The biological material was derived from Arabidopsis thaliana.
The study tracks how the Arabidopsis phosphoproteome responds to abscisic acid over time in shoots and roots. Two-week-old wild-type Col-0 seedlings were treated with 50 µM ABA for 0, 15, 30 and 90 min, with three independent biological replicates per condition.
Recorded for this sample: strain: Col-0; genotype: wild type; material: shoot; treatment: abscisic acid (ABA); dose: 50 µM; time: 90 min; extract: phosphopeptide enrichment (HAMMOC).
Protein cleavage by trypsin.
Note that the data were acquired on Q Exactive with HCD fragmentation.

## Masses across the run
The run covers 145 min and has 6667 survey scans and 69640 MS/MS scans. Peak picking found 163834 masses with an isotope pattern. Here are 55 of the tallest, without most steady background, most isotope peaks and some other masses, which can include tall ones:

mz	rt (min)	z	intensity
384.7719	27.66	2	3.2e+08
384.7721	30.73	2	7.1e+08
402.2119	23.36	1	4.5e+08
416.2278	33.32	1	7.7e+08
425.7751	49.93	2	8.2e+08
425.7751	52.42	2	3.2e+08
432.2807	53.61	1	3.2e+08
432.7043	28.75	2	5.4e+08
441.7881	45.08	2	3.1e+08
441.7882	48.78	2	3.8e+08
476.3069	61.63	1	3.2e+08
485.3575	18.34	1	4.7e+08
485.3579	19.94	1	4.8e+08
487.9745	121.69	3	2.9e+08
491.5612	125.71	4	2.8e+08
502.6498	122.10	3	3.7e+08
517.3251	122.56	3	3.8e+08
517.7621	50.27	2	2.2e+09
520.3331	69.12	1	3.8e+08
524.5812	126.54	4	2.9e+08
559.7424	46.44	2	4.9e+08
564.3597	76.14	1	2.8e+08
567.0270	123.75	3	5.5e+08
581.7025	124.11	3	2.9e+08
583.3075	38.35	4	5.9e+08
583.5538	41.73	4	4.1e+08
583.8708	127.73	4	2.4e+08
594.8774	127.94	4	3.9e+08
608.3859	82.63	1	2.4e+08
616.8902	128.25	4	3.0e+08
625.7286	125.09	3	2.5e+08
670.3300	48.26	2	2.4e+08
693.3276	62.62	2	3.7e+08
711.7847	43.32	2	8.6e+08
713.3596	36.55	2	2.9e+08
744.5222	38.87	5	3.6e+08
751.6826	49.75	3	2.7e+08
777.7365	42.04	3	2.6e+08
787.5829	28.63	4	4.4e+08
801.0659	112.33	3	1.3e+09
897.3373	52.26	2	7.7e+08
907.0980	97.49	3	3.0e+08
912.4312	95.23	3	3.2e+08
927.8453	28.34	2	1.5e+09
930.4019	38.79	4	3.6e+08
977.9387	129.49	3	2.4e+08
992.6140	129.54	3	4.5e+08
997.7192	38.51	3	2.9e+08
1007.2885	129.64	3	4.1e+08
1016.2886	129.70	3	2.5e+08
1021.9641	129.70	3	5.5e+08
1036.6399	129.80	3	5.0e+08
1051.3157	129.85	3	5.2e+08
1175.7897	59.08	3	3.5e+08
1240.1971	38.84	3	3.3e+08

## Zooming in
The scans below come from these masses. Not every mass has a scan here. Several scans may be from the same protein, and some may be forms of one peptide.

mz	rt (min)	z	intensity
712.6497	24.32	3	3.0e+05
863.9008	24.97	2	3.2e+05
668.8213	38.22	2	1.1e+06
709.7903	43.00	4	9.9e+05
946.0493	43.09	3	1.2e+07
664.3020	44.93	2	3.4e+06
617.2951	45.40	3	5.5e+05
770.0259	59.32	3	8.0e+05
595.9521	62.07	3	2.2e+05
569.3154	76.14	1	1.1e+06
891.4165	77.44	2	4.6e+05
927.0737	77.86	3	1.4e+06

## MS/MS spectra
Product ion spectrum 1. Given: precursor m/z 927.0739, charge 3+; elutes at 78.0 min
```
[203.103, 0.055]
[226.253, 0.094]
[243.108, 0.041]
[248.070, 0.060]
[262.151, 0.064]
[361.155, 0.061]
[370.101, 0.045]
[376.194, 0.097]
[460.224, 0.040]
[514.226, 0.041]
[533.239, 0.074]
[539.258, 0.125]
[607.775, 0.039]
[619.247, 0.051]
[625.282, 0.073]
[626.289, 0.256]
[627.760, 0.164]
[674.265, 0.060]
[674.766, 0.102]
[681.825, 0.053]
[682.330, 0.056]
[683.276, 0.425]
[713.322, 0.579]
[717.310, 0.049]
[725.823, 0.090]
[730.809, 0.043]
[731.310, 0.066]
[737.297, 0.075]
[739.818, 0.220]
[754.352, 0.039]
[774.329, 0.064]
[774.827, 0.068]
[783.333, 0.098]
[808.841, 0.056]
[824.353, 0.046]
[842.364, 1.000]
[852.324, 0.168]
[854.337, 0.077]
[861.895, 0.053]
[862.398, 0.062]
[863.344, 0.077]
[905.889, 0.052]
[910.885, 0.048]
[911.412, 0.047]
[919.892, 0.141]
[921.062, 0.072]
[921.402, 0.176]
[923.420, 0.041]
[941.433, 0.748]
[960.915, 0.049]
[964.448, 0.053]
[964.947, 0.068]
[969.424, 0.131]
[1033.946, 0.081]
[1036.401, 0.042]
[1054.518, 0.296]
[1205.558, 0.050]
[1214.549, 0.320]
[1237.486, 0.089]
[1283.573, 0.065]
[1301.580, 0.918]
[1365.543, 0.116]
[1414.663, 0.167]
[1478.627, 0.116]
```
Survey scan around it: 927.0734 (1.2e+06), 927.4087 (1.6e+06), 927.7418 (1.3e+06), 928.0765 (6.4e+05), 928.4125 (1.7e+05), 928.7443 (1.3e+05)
What each peak is:
b2 203.103
int(NQ) 243.108
int(SC[Carbamidomethyl]) 248.070
y2 262.151
int(ISC[Carbamidomethyl]) 361.155
b3 370.101
y3 376.194
int(SC[Carbamidomethyl]LV) 460.224
int(PSSNQ) 514.226
y4 539.258
y10²⁺ 607.775
b11²⁺ 619.247
y5 626.289
b12-H2O²⁺ 674.265
b12-NH3²⁺ 674.766
b12²⁺ 683.276
y6 713.322
b13-H2O²⁺ 730.809
b13-NH3²⁺ 731.310
b6 737.297
b13²⁺ 739.818
b7-H3PO4 754.352
b14-H2O²⁺ 774.329
b14-NH3²⁺ 774.827
b14²⁺ 783.333
y7-H2O 824.353
y7 842.364
b7 852.324
b15-H2O²⁺ 854.337
b15²⁺ 863.344
b16-H2O²⁺ 910.885
b16²⁺ 919.892
precursor-H2O³⁺ 921.062
precursor-NH3³⁺ 921.402
y8-H2O 923.420
y8 941.433
b17-NH3²⁺ 960.915
y17²⁺ 964.448
y17²⁺+i 964.947
b17²⁺ 969.424
b18²⁺ 1033.946
b9 1036.401
y9 1054.518
y21²⁺ 1205.558
y10 1214.549
b11 1237.486
y11-H2O 1283.573
y11 1301.580
b12 1365.543
y12 1414.663
b13 1478.627
Sequences that fit: {"TTS[Phospho]PNRDPSSNQISC[Carbamidomethyl]LVESSYNSR": "98%"}
From: Uncharacterized protein (At3g45630, A0A654FD35)

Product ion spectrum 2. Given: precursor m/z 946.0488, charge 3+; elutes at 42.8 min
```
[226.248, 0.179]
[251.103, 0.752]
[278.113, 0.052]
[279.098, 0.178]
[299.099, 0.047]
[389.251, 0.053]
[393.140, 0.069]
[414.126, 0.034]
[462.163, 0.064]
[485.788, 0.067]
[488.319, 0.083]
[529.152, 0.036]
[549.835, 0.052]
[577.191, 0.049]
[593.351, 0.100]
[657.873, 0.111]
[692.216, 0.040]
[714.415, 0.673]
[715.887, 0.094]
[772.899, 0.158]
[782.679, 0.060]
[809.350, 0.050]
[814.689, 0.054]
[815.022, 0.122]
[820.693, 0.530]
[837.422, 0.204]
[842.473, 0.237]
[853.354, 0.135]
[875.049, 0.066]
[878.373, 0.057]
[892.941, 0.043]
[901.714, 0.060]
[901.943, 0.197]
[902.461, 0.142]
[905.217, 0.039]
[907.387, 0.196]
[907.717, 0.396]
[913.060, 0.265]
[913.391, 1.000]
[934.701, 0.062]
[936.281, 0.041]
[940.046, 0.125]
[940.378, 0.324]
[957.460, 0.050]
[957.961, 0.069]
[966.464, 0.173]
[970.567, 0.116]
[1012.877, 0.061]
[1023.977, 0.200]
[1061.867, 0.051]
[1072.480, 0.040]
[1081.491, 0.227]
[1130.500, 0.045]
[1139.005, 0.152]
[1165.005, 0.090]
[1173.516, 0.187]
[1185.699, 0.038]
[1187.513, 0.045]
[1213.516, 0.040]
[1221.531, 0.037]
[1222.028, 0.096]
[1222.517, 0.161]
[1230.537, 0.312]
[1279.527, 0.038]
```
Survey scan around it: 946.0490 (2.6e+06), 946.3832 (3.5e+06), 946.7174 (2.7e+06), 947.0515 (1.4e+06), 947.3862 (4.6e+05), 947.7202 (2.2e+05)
What each peak is:
a2 251.103
int(YN) 278.113
b2 279.098
y3 389.251
b3 393.140
b4-H3PO4 462.163
y8²⁺ 485.788
y4 488.319
y9²⁺ 549.835
b5-H3PO4 577.191
y10²⁺ 593.351
y11²⁺ 657.873
b6-H3PO4 692.216
y6 714.415
y13²⁺ 772.899
y14²⁺ 837.422
y7 842.473
y21³⁺ 853.354
y15-H2O²⁺ 892.941
y15²⁺ 901.943
b7 905.217
precursor-H3PO4³⁺ 913.391
b8-H3PO4 936.281
precursor-H2O³⁺ 940.046
precursor-NH3³⁺ 940.378
y16-H2O²⁺ 957.460
y16-H2O²⁺+i 957.961
y16²⁺ 966.464
y8 970.567
b17-H3PO4²⁺ 1012.877
y17²⁺ 1023.977
b17²⁺ 1061.867
y18-H2O²⁺ 1072.480
y18²⁺ 1081.491
y19-NH3²⁺ 1130.500
y19²⁺ 1139.005
y20-H3PO4²⁺ 1173.516
y10 1185.699
y21-H3PO4²⁺ 1230.537
y21²⁺ 1279.527
Sequences that fit: {"DYNS[Phospho]DDDEEEDDESKKQPEVTIR": "99%"}
From: Rrp15p protein (MIF21.13, F4K087)

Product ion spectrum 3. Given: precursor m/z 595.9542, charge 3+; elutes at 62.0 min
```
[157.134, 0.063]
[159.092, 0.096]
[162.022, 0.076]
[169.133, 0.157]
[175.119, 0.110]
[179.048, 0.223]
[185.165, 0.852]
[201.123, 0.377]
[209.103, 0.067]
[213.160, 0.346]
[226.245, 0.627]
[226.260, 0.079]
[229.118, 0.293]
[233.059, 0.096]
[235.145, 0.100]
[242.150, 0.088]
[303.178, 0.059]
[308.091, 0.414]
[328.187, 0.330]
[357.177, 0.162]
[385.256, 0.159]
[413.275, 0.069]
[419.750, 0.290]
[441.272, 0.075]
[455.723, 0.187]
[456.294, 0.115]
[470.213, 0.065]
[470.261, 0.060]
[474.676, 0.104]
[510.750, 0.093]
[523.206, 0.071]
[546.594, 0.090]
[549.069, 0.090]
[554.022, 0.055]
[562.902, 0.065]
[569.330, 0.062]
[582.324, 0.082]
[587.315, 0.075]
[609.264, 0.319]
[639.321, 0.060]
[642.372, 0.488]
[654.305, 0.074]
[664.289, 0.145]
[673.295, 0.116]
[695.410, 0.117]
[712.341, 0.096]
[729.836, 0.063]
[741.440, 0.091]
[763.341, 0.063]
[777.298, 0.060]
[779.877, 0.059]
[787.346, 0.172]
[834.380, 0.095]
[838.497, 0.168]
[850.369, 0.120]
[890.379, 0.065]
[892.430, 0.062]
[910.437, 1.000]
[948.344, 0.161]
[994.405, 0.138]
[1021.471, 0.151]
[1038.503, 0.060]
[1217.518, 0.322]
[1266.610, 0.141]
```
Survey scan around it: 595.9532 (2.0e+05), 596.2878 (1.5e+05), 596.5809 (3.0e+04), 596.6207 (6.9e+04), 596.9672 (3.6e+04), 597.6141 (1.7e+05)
What each peak is:
immonium W 159.092
y1 175.119
b2 209.103
y3 385.256
y7²⁺ 419.750
y4 456.294
b8²⁺ 474.676
b9²⁺ 523.206
y5 642.372
y6 741.440
y7 838.497
b8-H3PO4 850.369
b8 948.344
Sequences that fit: {"AHKS[Phospho]EDEAPVWAPLR": "90%"}
From: Rrp15p protein (MIF21.13, F4K087)

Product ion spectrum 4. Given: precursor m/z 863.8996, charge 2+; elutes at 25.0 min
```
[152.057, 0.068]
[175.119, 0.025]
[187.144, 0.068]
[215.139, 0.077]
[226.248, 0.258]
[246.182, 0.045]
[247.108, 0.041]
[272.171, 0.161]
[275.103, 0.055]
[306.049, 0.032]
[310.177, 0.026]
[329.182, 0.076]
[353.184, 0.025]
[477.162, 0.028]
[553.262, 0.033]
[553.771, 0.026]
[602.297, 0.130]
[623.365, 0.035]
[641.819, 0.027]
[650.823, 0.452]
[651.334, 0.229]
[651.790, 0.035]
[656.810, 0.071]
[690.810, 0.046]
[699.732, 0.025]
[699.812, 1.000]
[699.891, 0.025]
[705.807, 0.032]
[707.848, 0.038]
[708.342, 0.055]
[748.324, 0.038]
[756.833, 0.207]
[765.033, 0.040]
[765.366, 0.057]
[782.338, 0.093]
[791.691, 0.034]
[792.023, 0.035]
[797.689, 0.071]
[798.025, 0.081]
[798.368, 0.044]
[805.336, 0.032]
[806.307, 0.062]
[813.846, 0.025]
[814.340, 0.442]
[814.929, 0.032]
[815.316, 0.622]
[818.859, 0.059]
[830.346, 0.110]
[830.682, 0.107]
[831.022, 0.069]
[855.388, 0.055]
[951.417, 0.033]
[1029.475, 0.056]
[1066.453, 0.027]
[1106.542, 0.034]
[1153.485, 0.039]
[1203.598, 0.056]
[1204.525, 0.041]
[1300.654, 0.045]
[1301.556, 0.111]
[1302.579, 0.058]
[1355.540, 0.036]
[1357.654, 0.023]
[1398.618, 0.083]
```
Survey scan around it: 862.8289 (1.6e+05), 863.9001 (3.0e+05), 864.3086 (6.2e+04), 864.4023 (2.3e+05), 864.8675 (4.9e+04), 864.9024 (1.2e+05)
What each peak is:
y1 175.119
a2 187.144
b2 215.139
y2 272.171
b3 329.182
y10-H3PO4²⁺ 553.771
y11-H3PO4²⁺ 602.297
y12-H3PO4²⁺ 650.823
y12-H2O²⁺ 690.810
y12²⁺ 699.812
y13-H3PO4²⁺ 707.848
y13-NH3²⁺ 748.324
y13²⁺ 756.833
precursor-NH3²⁺ 855.388
y10-H3PO4 1106.542
y11 1301.556
b13-H3PO4 1357.654
y12 1398.618
Sequences that fit: {"TLNPPPSQQTSHS[Phospho]PR": "70%", "TLNPPPSQQTS[Phospho]HSPR": "15%", "TLNPPPSQQT[Phospho]SHSPR": "5%"}
From: Inositol 3-kinase (At5g58730, Q93Z01)

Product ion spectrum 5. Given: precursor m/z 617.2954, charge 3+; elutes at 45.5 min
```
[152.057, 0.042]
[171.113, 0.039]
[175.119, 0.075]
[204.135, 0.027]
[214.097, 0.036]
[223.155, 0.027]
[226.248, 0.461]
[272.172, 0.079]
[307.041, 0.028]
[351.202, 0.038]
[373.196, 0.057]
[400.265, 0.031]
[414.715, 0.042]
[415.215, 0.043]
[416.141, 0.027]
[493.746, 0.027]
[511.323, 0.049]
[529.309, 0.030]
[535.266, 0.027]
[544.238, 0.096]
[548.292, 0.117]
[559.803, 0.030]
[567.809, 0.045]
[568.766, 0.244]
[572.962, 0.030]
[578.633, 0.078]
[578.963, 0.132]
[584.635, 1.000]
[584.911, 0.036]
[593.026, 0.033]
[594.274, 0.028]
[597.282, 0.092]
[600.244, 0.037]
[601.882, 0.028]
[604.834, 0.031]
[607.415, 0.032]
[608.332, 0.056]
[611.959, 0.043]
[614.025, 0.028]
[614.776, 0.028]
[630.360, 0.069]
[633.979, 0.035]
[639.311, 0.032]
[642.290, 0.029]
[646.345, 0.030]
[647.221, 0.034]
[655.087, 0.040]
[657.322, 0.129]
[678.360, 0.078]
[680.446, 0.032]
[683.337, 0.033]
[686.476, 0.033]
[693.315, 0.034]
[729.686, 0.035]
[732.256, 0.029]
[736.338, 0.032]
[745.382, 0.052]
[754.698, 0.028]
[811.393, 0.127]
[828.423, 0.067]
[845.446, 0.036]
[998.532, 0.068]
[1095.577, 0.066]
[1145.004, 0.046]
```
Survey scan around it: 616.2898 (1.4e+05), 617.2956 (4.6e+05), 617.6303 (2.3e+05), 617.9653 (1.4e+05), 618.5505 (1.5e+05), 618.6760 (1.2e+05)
What each peak is:
int(GL) 171.113
y1 175.119
y2 272.172
y6²⁺ 373.196
y3 400.265
y7-H3PO4²⁺ 414.715
y7-H3PO4²⁺+i 415.215
int(GEND) 416.141
y4 529.309
b5 544.238
y10-H3PO4²⁺ 548.292
precursor-H3PO4³⁺ 584.635
y10²⁺ 597.282
y11-H3PO4²⁺ 604.834
y5 630.360
b6-H2O 639.311
b6 657.322
y6 745.382
b8 811.393
y7-H3PO4 828.423
y9-H3PO4 998.532
y10-H3PO4 1095.577
Sequences that fit: {"KGENDLPGLT[Phospho]DTEKPR": "99%"}
From: Small ribosomal subunit protein eS6z (RPS6A, O48549)

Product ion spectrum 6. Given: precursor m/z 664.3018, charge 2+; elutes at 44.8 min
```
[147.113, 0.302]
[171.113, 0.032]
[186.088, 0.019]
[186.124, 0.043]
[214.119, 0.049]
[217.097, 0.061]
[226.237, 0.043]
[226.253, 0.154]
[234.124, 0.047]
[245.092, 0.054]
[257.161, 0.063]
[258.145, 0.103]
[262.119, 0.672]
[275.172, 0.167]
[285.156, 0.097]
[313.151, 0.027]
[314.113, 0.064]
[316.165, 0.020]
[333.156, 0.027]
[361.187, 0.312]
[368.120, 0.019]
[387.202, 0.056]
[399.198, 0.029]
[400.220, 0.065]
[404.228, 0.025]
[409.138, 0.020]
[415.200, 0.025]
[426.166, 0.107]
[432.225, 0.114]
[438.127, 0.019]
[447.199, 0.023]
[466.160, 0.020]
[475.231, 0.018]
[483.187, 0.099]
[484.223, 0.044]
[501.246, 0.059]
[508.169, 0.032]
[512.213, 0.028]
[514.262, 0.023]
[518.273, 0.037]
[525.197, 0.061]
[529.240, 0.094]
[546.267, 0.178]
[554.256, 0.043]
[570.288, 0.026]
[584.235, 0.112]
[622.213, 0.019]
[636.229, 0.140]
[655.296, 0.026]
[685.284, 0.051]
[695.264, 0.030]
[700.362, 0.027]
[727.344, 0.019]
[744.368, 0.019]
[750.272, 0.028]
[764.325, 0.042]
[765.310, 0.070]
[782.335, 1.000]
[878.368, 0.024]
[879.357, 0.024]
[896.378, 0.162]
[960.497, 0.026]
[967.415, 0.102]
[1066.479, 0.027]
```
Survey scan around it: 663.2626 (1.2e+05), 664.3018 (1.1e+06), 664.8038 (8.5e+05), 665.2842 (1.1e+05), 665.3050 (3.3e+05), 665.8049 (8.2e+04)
What each peak is:
y1 147.113
int(VA) 171.113
int(AN) 186.088
int(NV-CO) 186.124
int(NV) 214.119
a2 234.124
b2-NH3 245.092
y2-H2O 257.161
y2-NH3 258.145
b2 262.119
y2 275.172
int(NVA) 285.156
int(NPT) 313.151
b3 361.187
int(NVAN) 399.198
a4 404.228
y3-NH3 409.138
b4-NH3 415.200
y3 426.166
b4 432.225
int(TGC[Trioxidation]Q) 438.127
y4-NH3 466.160
y4 483.187
int(PTTGC[Trioxidation]) 508.169
a5 518.273
b5-NH3 529.240
b5 546.267
y5 584.235
int(PTTGC[Trioxidation]Q) 636.229
precursor-H2O²⁺ 655.296
y6 685.284
b7-NH3 727.344
b7 744.368
y7-H2O 764.325
y7-NH3 765.310
y7 782.335
y8-H2O 878.368
y8-NH3 879.357
y8 896.378
y9 967.415
y10 1066.479
Sequences that fit: {"FNVANPTTGC[Trioxidation]QK": "90%"}
From: Small ribosomal subunit protein eS6z (RPS6A, O48549) (or a close relative)

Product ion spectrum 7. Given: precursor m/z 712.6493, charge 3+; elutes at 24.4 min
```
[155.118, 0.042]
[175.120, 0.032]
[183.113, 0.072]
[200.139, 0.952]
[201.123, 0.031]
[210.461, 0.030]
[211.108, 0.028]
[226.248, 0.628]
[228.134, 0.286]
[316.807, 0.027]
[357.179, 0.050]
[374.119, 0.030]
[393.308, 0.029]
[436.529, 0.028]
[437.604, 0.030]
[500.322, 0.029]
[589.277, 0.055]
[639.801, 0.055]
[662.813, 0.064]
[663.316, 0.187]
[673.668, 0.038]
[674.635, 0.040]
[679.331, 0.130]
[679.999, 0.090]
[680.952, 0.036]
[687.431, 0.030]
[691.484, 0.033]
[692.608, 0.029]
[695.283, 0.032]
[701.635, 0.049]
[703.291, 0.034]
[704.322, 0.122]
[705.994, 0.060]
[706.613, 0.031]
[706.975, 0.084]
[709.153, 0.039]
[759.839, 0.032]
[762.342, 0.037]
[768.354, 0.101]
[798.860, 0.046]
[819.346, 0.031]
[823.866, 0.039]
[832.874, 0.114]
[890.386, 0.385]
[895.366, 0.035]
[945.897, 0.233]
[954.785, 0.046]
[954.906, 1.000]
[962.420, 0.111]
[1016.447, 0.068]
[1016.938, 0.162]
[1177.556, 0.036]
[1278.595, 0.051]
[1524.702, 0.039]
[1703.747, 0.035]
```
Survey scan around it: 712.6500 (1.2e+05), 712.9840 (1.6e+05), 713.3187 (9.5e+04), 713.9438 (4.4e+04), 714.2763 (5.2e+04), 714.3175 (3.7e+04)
What each peak is:
y1 175.120
a2 200.139
b2-NH3 211.108
b2 228.134
b3 357.179
int(EDE) 374.119
y10²⁺ 589.277
y11²⁺ 639.801
y17³⁺ 674.635
y12²⁺ 704.322
precursor-NH3³⁺ 706.975
y13-NH3²⁺ 759.839
y6 762.342
y13²⁺ 768.354
y14-H2O²⁺ 823.866
y14²⁺ 832.874
y15²⁺ 890.386
y16-H2O²⁺ 945.897
y16²⁺ 954.906
y8 962.420
y10 1177.556
y11 1278.595
Sequences that fit: {"NIEDEQETSKAENNETER": "99%"}
From: NAD(P)H-quinone oxidoreductase subunit S, chloroplastic (ndhS, Q9T0A4)

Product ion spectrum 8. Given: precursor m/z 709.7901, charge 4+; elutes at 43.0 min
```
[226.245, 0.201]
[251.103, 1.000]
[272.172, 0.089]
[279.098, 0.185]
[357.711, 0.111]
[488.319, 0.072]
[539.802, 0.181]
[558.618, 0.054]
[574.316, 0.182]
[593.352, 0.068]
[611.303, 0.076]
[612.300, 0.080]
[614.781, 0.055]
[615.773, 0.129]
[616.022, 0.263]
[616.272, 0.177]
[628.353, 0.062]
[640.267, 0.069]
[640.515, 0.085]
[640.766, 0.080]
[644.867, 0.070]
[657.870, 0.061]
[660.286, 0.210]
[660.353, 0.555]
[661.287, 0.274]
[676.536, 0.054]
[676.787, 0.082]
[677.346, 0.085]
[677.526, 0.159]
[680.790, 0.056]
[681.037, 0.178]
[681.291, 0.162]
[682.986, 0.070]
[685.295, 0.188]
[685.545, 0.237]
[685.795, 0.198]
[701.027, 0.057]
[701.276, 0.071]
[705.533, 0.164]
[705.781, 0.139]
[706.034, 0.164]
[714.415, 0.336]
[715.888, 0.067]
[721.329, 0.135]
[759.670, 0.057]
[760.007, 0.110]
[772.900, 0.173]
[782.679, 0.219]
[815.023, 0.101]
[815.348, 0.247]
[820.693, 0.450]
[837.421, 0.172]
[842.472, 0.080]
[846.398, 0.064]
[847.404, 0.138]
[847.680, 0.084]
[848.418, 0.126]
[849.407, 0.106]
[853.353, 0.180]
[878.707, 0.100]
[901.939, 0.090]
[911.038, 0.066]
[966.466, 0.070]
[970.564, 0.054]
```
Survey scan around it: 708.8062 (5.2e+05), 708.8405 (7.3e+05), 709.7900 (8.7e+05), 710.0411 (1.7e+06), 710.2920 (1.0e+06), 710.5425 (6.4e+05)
The same neutral mass as scan 2, in a different charge state and at about the same time. Shared peaks include scan 2's y8, y10²⁺, y11²⁺, y13²⁺, y14²⁺, y15²⁺, y16²⁺ and y21³⁺.
What each peak is:
a2 251.103
b2 279.098
y6²⁺ 357.711
y4 488.319
y14³⁺ 558.618
y10²⁺ 593.352
y21⁴⁺ 640.267
y21⁴⁺+i 640.515
y21⁴⁺+2i 640.766
y11²⁺ 657.870
y17³⁺ 682.986
precursor-H3PO4⁴⁺ 685.295
precursor-H3PO4⁴⁺+i 685.545
precursor-H3PO4⁴⁺+2i 685.795
precursor-NH3⁴⁺ 705.533
precursor-NH3⁴⁺+i 705.781
precursor-NH3⁴⁺+2i 706.034
y6 714.415
y18³⁺ 721.329
y19³⁺ 759.670
y19³⁺+i 760.007
y13²⁺ 772.900
y14²⁺ 837.421
y7 842.472
y21³⁺ 853.353
y15²⁺ 901.939
y16²⁺ 966.466
y8 970.564
Sequences that fit: {"DYNS[Phospho]DDDEEEDDESKKQPEVTIR": "90%", "DY[Phospho]NSDDDEEEDDESKKQPEVTIR": "10%"}
From: Rrp15p protein (MIF21.13, F4K087)

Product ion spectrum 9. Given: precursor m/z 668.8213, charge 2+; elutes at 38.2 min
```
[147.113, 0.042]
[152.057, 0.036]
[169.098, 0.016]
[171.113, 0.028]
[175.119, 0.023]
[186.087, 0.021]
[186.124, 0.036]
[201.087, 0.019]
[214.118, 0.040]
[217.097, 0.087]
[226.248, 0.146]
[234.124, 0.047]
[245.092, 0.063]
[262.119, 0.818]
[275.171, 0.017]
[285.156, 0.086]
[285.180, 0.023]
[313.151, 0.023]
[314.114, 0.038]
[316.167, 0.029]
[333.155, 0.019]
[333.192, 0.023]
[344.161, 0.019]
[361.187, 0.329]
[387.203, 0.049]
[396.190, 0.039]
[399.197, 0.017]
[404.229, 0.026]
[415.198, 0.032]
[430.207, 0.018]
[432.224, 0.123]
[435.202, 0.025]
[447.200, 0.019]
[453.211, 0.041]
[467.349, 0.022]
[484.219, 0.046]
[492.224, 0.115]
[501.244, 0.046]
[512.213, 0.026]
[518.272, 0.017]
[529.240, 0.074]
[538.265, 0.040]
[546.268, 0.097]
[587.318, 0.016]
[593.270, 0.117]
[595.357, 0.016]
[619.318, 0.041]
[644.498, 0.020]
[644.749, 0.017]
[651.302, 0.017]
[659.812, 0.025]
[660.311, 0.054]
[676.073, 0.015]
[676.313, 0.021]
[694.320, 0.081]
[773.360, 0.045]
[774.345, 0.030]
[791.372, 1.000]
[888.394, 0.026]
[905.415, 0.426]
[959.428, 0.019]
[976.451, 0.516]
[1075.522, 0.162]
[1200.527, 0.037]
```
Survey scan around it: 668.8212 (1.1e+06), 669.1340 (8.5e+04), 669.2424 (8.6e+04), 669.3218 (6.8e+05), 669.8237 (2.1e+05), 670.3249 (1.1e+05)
Relative to scan 6, the neutral mass is about 9.04 Da heavier. The peaks in common include that scan's b2, b3, b4, b5, y1 and y2. Shifted by that mass: that scan's y3 to 435.202, y4 to 492.224, y5 to 593.270, y6 to 694.320, y7 to 791.372.
What each peak is:
y1 147.113
int(VA) 171.113
int(AN) 186.087
int(NV-CO) 186.124
int(NV) 214.118
a2 234.124
b2-NH3 245.092
b2 262.119
y2 275.171
int(NVA) 285.156
int(NPT) 313.151
a3 333.192
b3-NH3 344.161
b3 361.187
y7²⁺ 396.190
int(NVAN) 399.197
a4 404.229
b4-NH3 415.198
b4 432.224
y3 435.202
y8²⁺ 453.211
y4 492.224
a5 518.272
b5-NH3 529.240
y10²⁺ 538.265
b5 546.268
y5 593.270
precursor-H2O²⁺ 659.812
precursor-NH3²⁺ 660.311
y6-H2O 676.313
y6 694.320
y7-H2O 773.360
y7-NH3 774.345
y7 791.372
y8-NH3 888.394
y8 905.415
y9-NH3 959.428
y9 976.451
y10 1075.522
Sequences that fit: {"FNVANPTTGC[Carbamidomethyl]QK": "99%"}
From: Small ribosomal subunit protein eS6z (RPS6A, O48549) (or a close relative)

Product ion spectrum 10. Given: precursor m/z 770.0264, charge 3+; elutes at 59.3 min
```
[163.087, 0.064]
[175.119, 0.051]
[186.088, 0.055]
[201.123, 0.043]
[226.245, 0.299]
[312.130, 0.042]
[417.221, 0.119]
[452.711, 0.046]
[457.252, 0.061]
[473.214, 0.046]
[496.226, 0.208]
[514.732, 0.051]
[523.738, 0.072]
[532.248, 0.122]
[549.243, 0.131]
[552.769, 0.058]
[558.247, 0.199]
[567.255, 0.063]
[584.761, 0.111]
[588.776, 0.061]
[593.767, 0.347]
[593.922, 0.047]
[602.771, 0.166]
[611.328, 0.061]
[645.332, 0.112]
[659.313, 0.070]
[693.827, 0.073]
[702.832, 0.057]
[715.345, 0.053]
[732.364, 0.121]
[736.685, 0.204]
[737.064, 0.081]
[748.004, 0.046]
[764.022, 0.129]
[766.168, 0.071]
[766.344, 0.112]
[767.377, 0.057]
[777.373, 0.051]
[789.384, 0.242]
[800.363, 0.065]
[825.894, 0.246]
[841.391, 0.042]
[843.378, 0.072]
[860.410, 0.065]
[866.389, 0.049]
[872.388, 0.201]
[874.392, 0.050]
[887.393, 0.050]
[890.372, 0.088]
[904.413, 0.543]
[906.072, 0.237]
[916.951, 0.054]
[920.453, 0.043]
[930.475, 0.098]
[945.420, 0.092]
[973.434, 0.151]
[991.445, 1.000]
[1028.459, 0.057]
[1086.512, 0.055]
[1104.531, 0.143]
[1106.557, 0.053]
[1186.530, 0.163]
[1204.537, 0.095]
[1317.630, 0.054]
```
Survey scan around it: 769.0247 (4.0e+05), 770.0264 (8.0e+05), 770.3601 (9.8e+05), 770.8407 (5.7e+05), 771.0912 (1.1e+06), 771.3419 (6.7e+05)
What each peak is:
y1 175.119
int(LS) 201.123
y3 417.221
y8²⁺ 452.711
b8²⁺ 473.214
y9²⁺ 496.226
b9-H2O²⁺ 514.732
b9²⁺ 523.738
y4 532.248
y10²⁺ 552.769
b10-H2O²⁺ 558.247
b10²⁺ 567.255
b11-H2O²⁺ 593.767
b11²⁺ 602.771
y5 645.332
b12²⁺ 659.313
b13-H2O²⁺ 693.827
b13²⁺ 702.832
y6-NH3 715.345
y6 732.364
precursor-H2O³⁺ 764.022
y7 789.384
y8-NH3 887.393
y8 904.413
b8 945.420
y9-H2O 973.434
y9 991.445
b9-H2O 1028.459
y10-H2O 1086.512
y10 1104.531
b11-H3PO4 1106.557
b11-H2O 1186.530
b11 1204.537
b12 1317.630
Sequences that fit: {"LTNQHS[Phospho]LATSALSN[Deamidated]GSLDNQR": "90%"}
From: Uncharacterized protein (At3g45630, A0A654FD35)

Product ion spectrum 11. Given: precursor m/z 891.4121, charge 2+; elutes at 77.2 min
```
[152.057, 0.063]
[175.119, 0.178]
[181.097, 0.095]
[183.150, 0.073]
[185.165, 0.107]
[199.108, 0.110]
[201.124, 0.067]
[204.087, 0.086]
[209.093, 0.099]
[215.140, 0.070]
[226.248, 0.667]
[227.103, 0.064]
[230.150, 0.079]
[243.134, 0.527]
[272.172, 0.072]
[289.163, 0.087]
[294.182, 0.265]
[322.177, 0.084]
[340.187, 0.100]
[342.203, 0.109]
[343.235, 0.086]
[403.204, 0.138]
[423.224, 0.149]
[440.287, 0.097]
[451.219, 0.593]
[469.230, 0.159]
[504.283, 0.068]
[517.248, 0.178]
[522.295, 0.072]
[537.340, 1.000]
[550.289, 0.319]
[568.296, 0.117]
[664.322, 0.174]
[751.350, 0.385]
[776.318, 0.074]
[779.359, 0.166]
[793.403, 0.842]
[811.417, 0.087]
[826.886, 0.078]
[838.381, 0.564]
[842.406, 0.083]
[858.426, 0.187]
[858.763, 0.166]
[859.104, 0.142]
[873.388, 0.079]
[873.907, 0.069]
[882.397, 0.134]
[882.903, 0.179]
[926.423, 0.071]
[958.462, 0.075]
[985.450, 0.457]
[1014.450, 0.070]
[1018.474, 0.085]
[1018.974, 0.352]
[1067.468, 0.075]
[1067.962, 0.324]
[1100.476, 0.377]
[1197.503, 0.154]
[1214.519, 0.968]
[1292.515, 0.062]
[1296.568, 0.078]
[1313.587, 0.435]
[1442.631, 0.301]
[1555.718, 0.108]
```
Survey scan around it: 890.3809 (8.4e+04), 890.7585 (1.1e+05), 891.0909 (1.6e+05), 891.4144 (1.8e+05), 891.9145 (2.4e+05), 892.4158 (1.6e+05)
What each peak is:
y1 175.119
a2 199.108
b2-H2O 209.093
int(LE-CO) 215.140
b2 227.103
int(LE) 243.134
y2 289.163
b3-H2O 322.177
b3 340.187
int(LEV) 342.203
y3 403.204
b4-H2O 451.219
b4 469.230
y4 517.248
b5-H2O 550.289
b5 568.296
y5 664.322
y6 751.350
b7-H2O 779.359
y14²⁺ 826.886
y7 838.381
precursor-H2O²⁺ 882.397
precursor-NH3²⁺ 882.903
b8-H2O 926.423
y8 985.450
b9-NH3 1014.450
y9 1100.476
y10-NH3 1197.503
y10 1214.519
y11-NH3 1296.568
y11 1313.587
y12 1442.631
y13 1555.718
Sequences that fit: {"EPLEVNDFSSFNNNR": "99%"}
From: Uncharacterized protein (At3g45630, A0A654FD35)

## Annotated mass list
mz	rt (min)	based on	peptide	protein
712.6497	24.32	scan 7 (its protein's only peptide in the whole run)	NIEDEQETSKAENNETER	ndhS (rests on one peptide)
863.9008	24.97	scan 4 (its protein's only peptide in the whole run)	TLNPPPSQQTSHS[Phospho]PR (site uncertain)	At5g58730 (rests on one peptide)
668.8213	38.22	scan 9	FNVANPTTGC[Carbamidomethyl]QK	RPS6A (or a close relative)
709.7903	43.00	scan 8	DYNS[Phospho]DDDEEEDDESKKQPEVTIR (site uncertain)	MIF21.13
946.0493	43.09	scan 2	DYNS[Phospho]DDDEEEDDESKKQPEVTIR	MIF21.13
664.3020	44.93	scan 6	FNVANPTTGC[Trioxidation]QK	RPS6A (or a close relative)
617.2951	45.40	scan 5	KGENDLPGLT[Phospho]DTEKPR	RPS6A
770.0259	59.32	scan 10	LTNQHS[Phospho]LATSALSN[Deamidated]GSLDNQR	Uncharacterized protein (A0A654FD35)
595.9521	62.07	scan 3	AHKS[Phospho]EDEAPVWAPLR	MIF21.13
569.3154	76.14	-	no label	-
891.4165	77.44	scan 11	EPLEVNDFSSFNNNR	Uncharacterized protein (A0A654FD35)
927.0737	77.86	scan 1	TTS[Phospho]PNRDPSSNQISC[Carbamidomethyl]LVESSYNSR	Uncharacterized protein (A0A654FD35)

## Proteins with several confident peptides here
- Scans 1, 10 and 11: 3 peptides of Uncharacterized protein (At3g45630, A0A654FD35). These scans cover residues 309-329, 394-417 and 531-545 of its 989 residues.
- Scans 2, 3 and 8: 2 peptides of Rrp15p protein (MIF21.13, F4K087). These scans cover residues 61-83 and 306-320 of its 356 residues.
- Scans 5, 6 and 9: 2 peptides of Small ribosomal subunit protein eS6z (RPS6A, O48549). These scans cover residues 3-14 and 118-133 of its 250 residues. 1 of the peptides could also come from a close relative.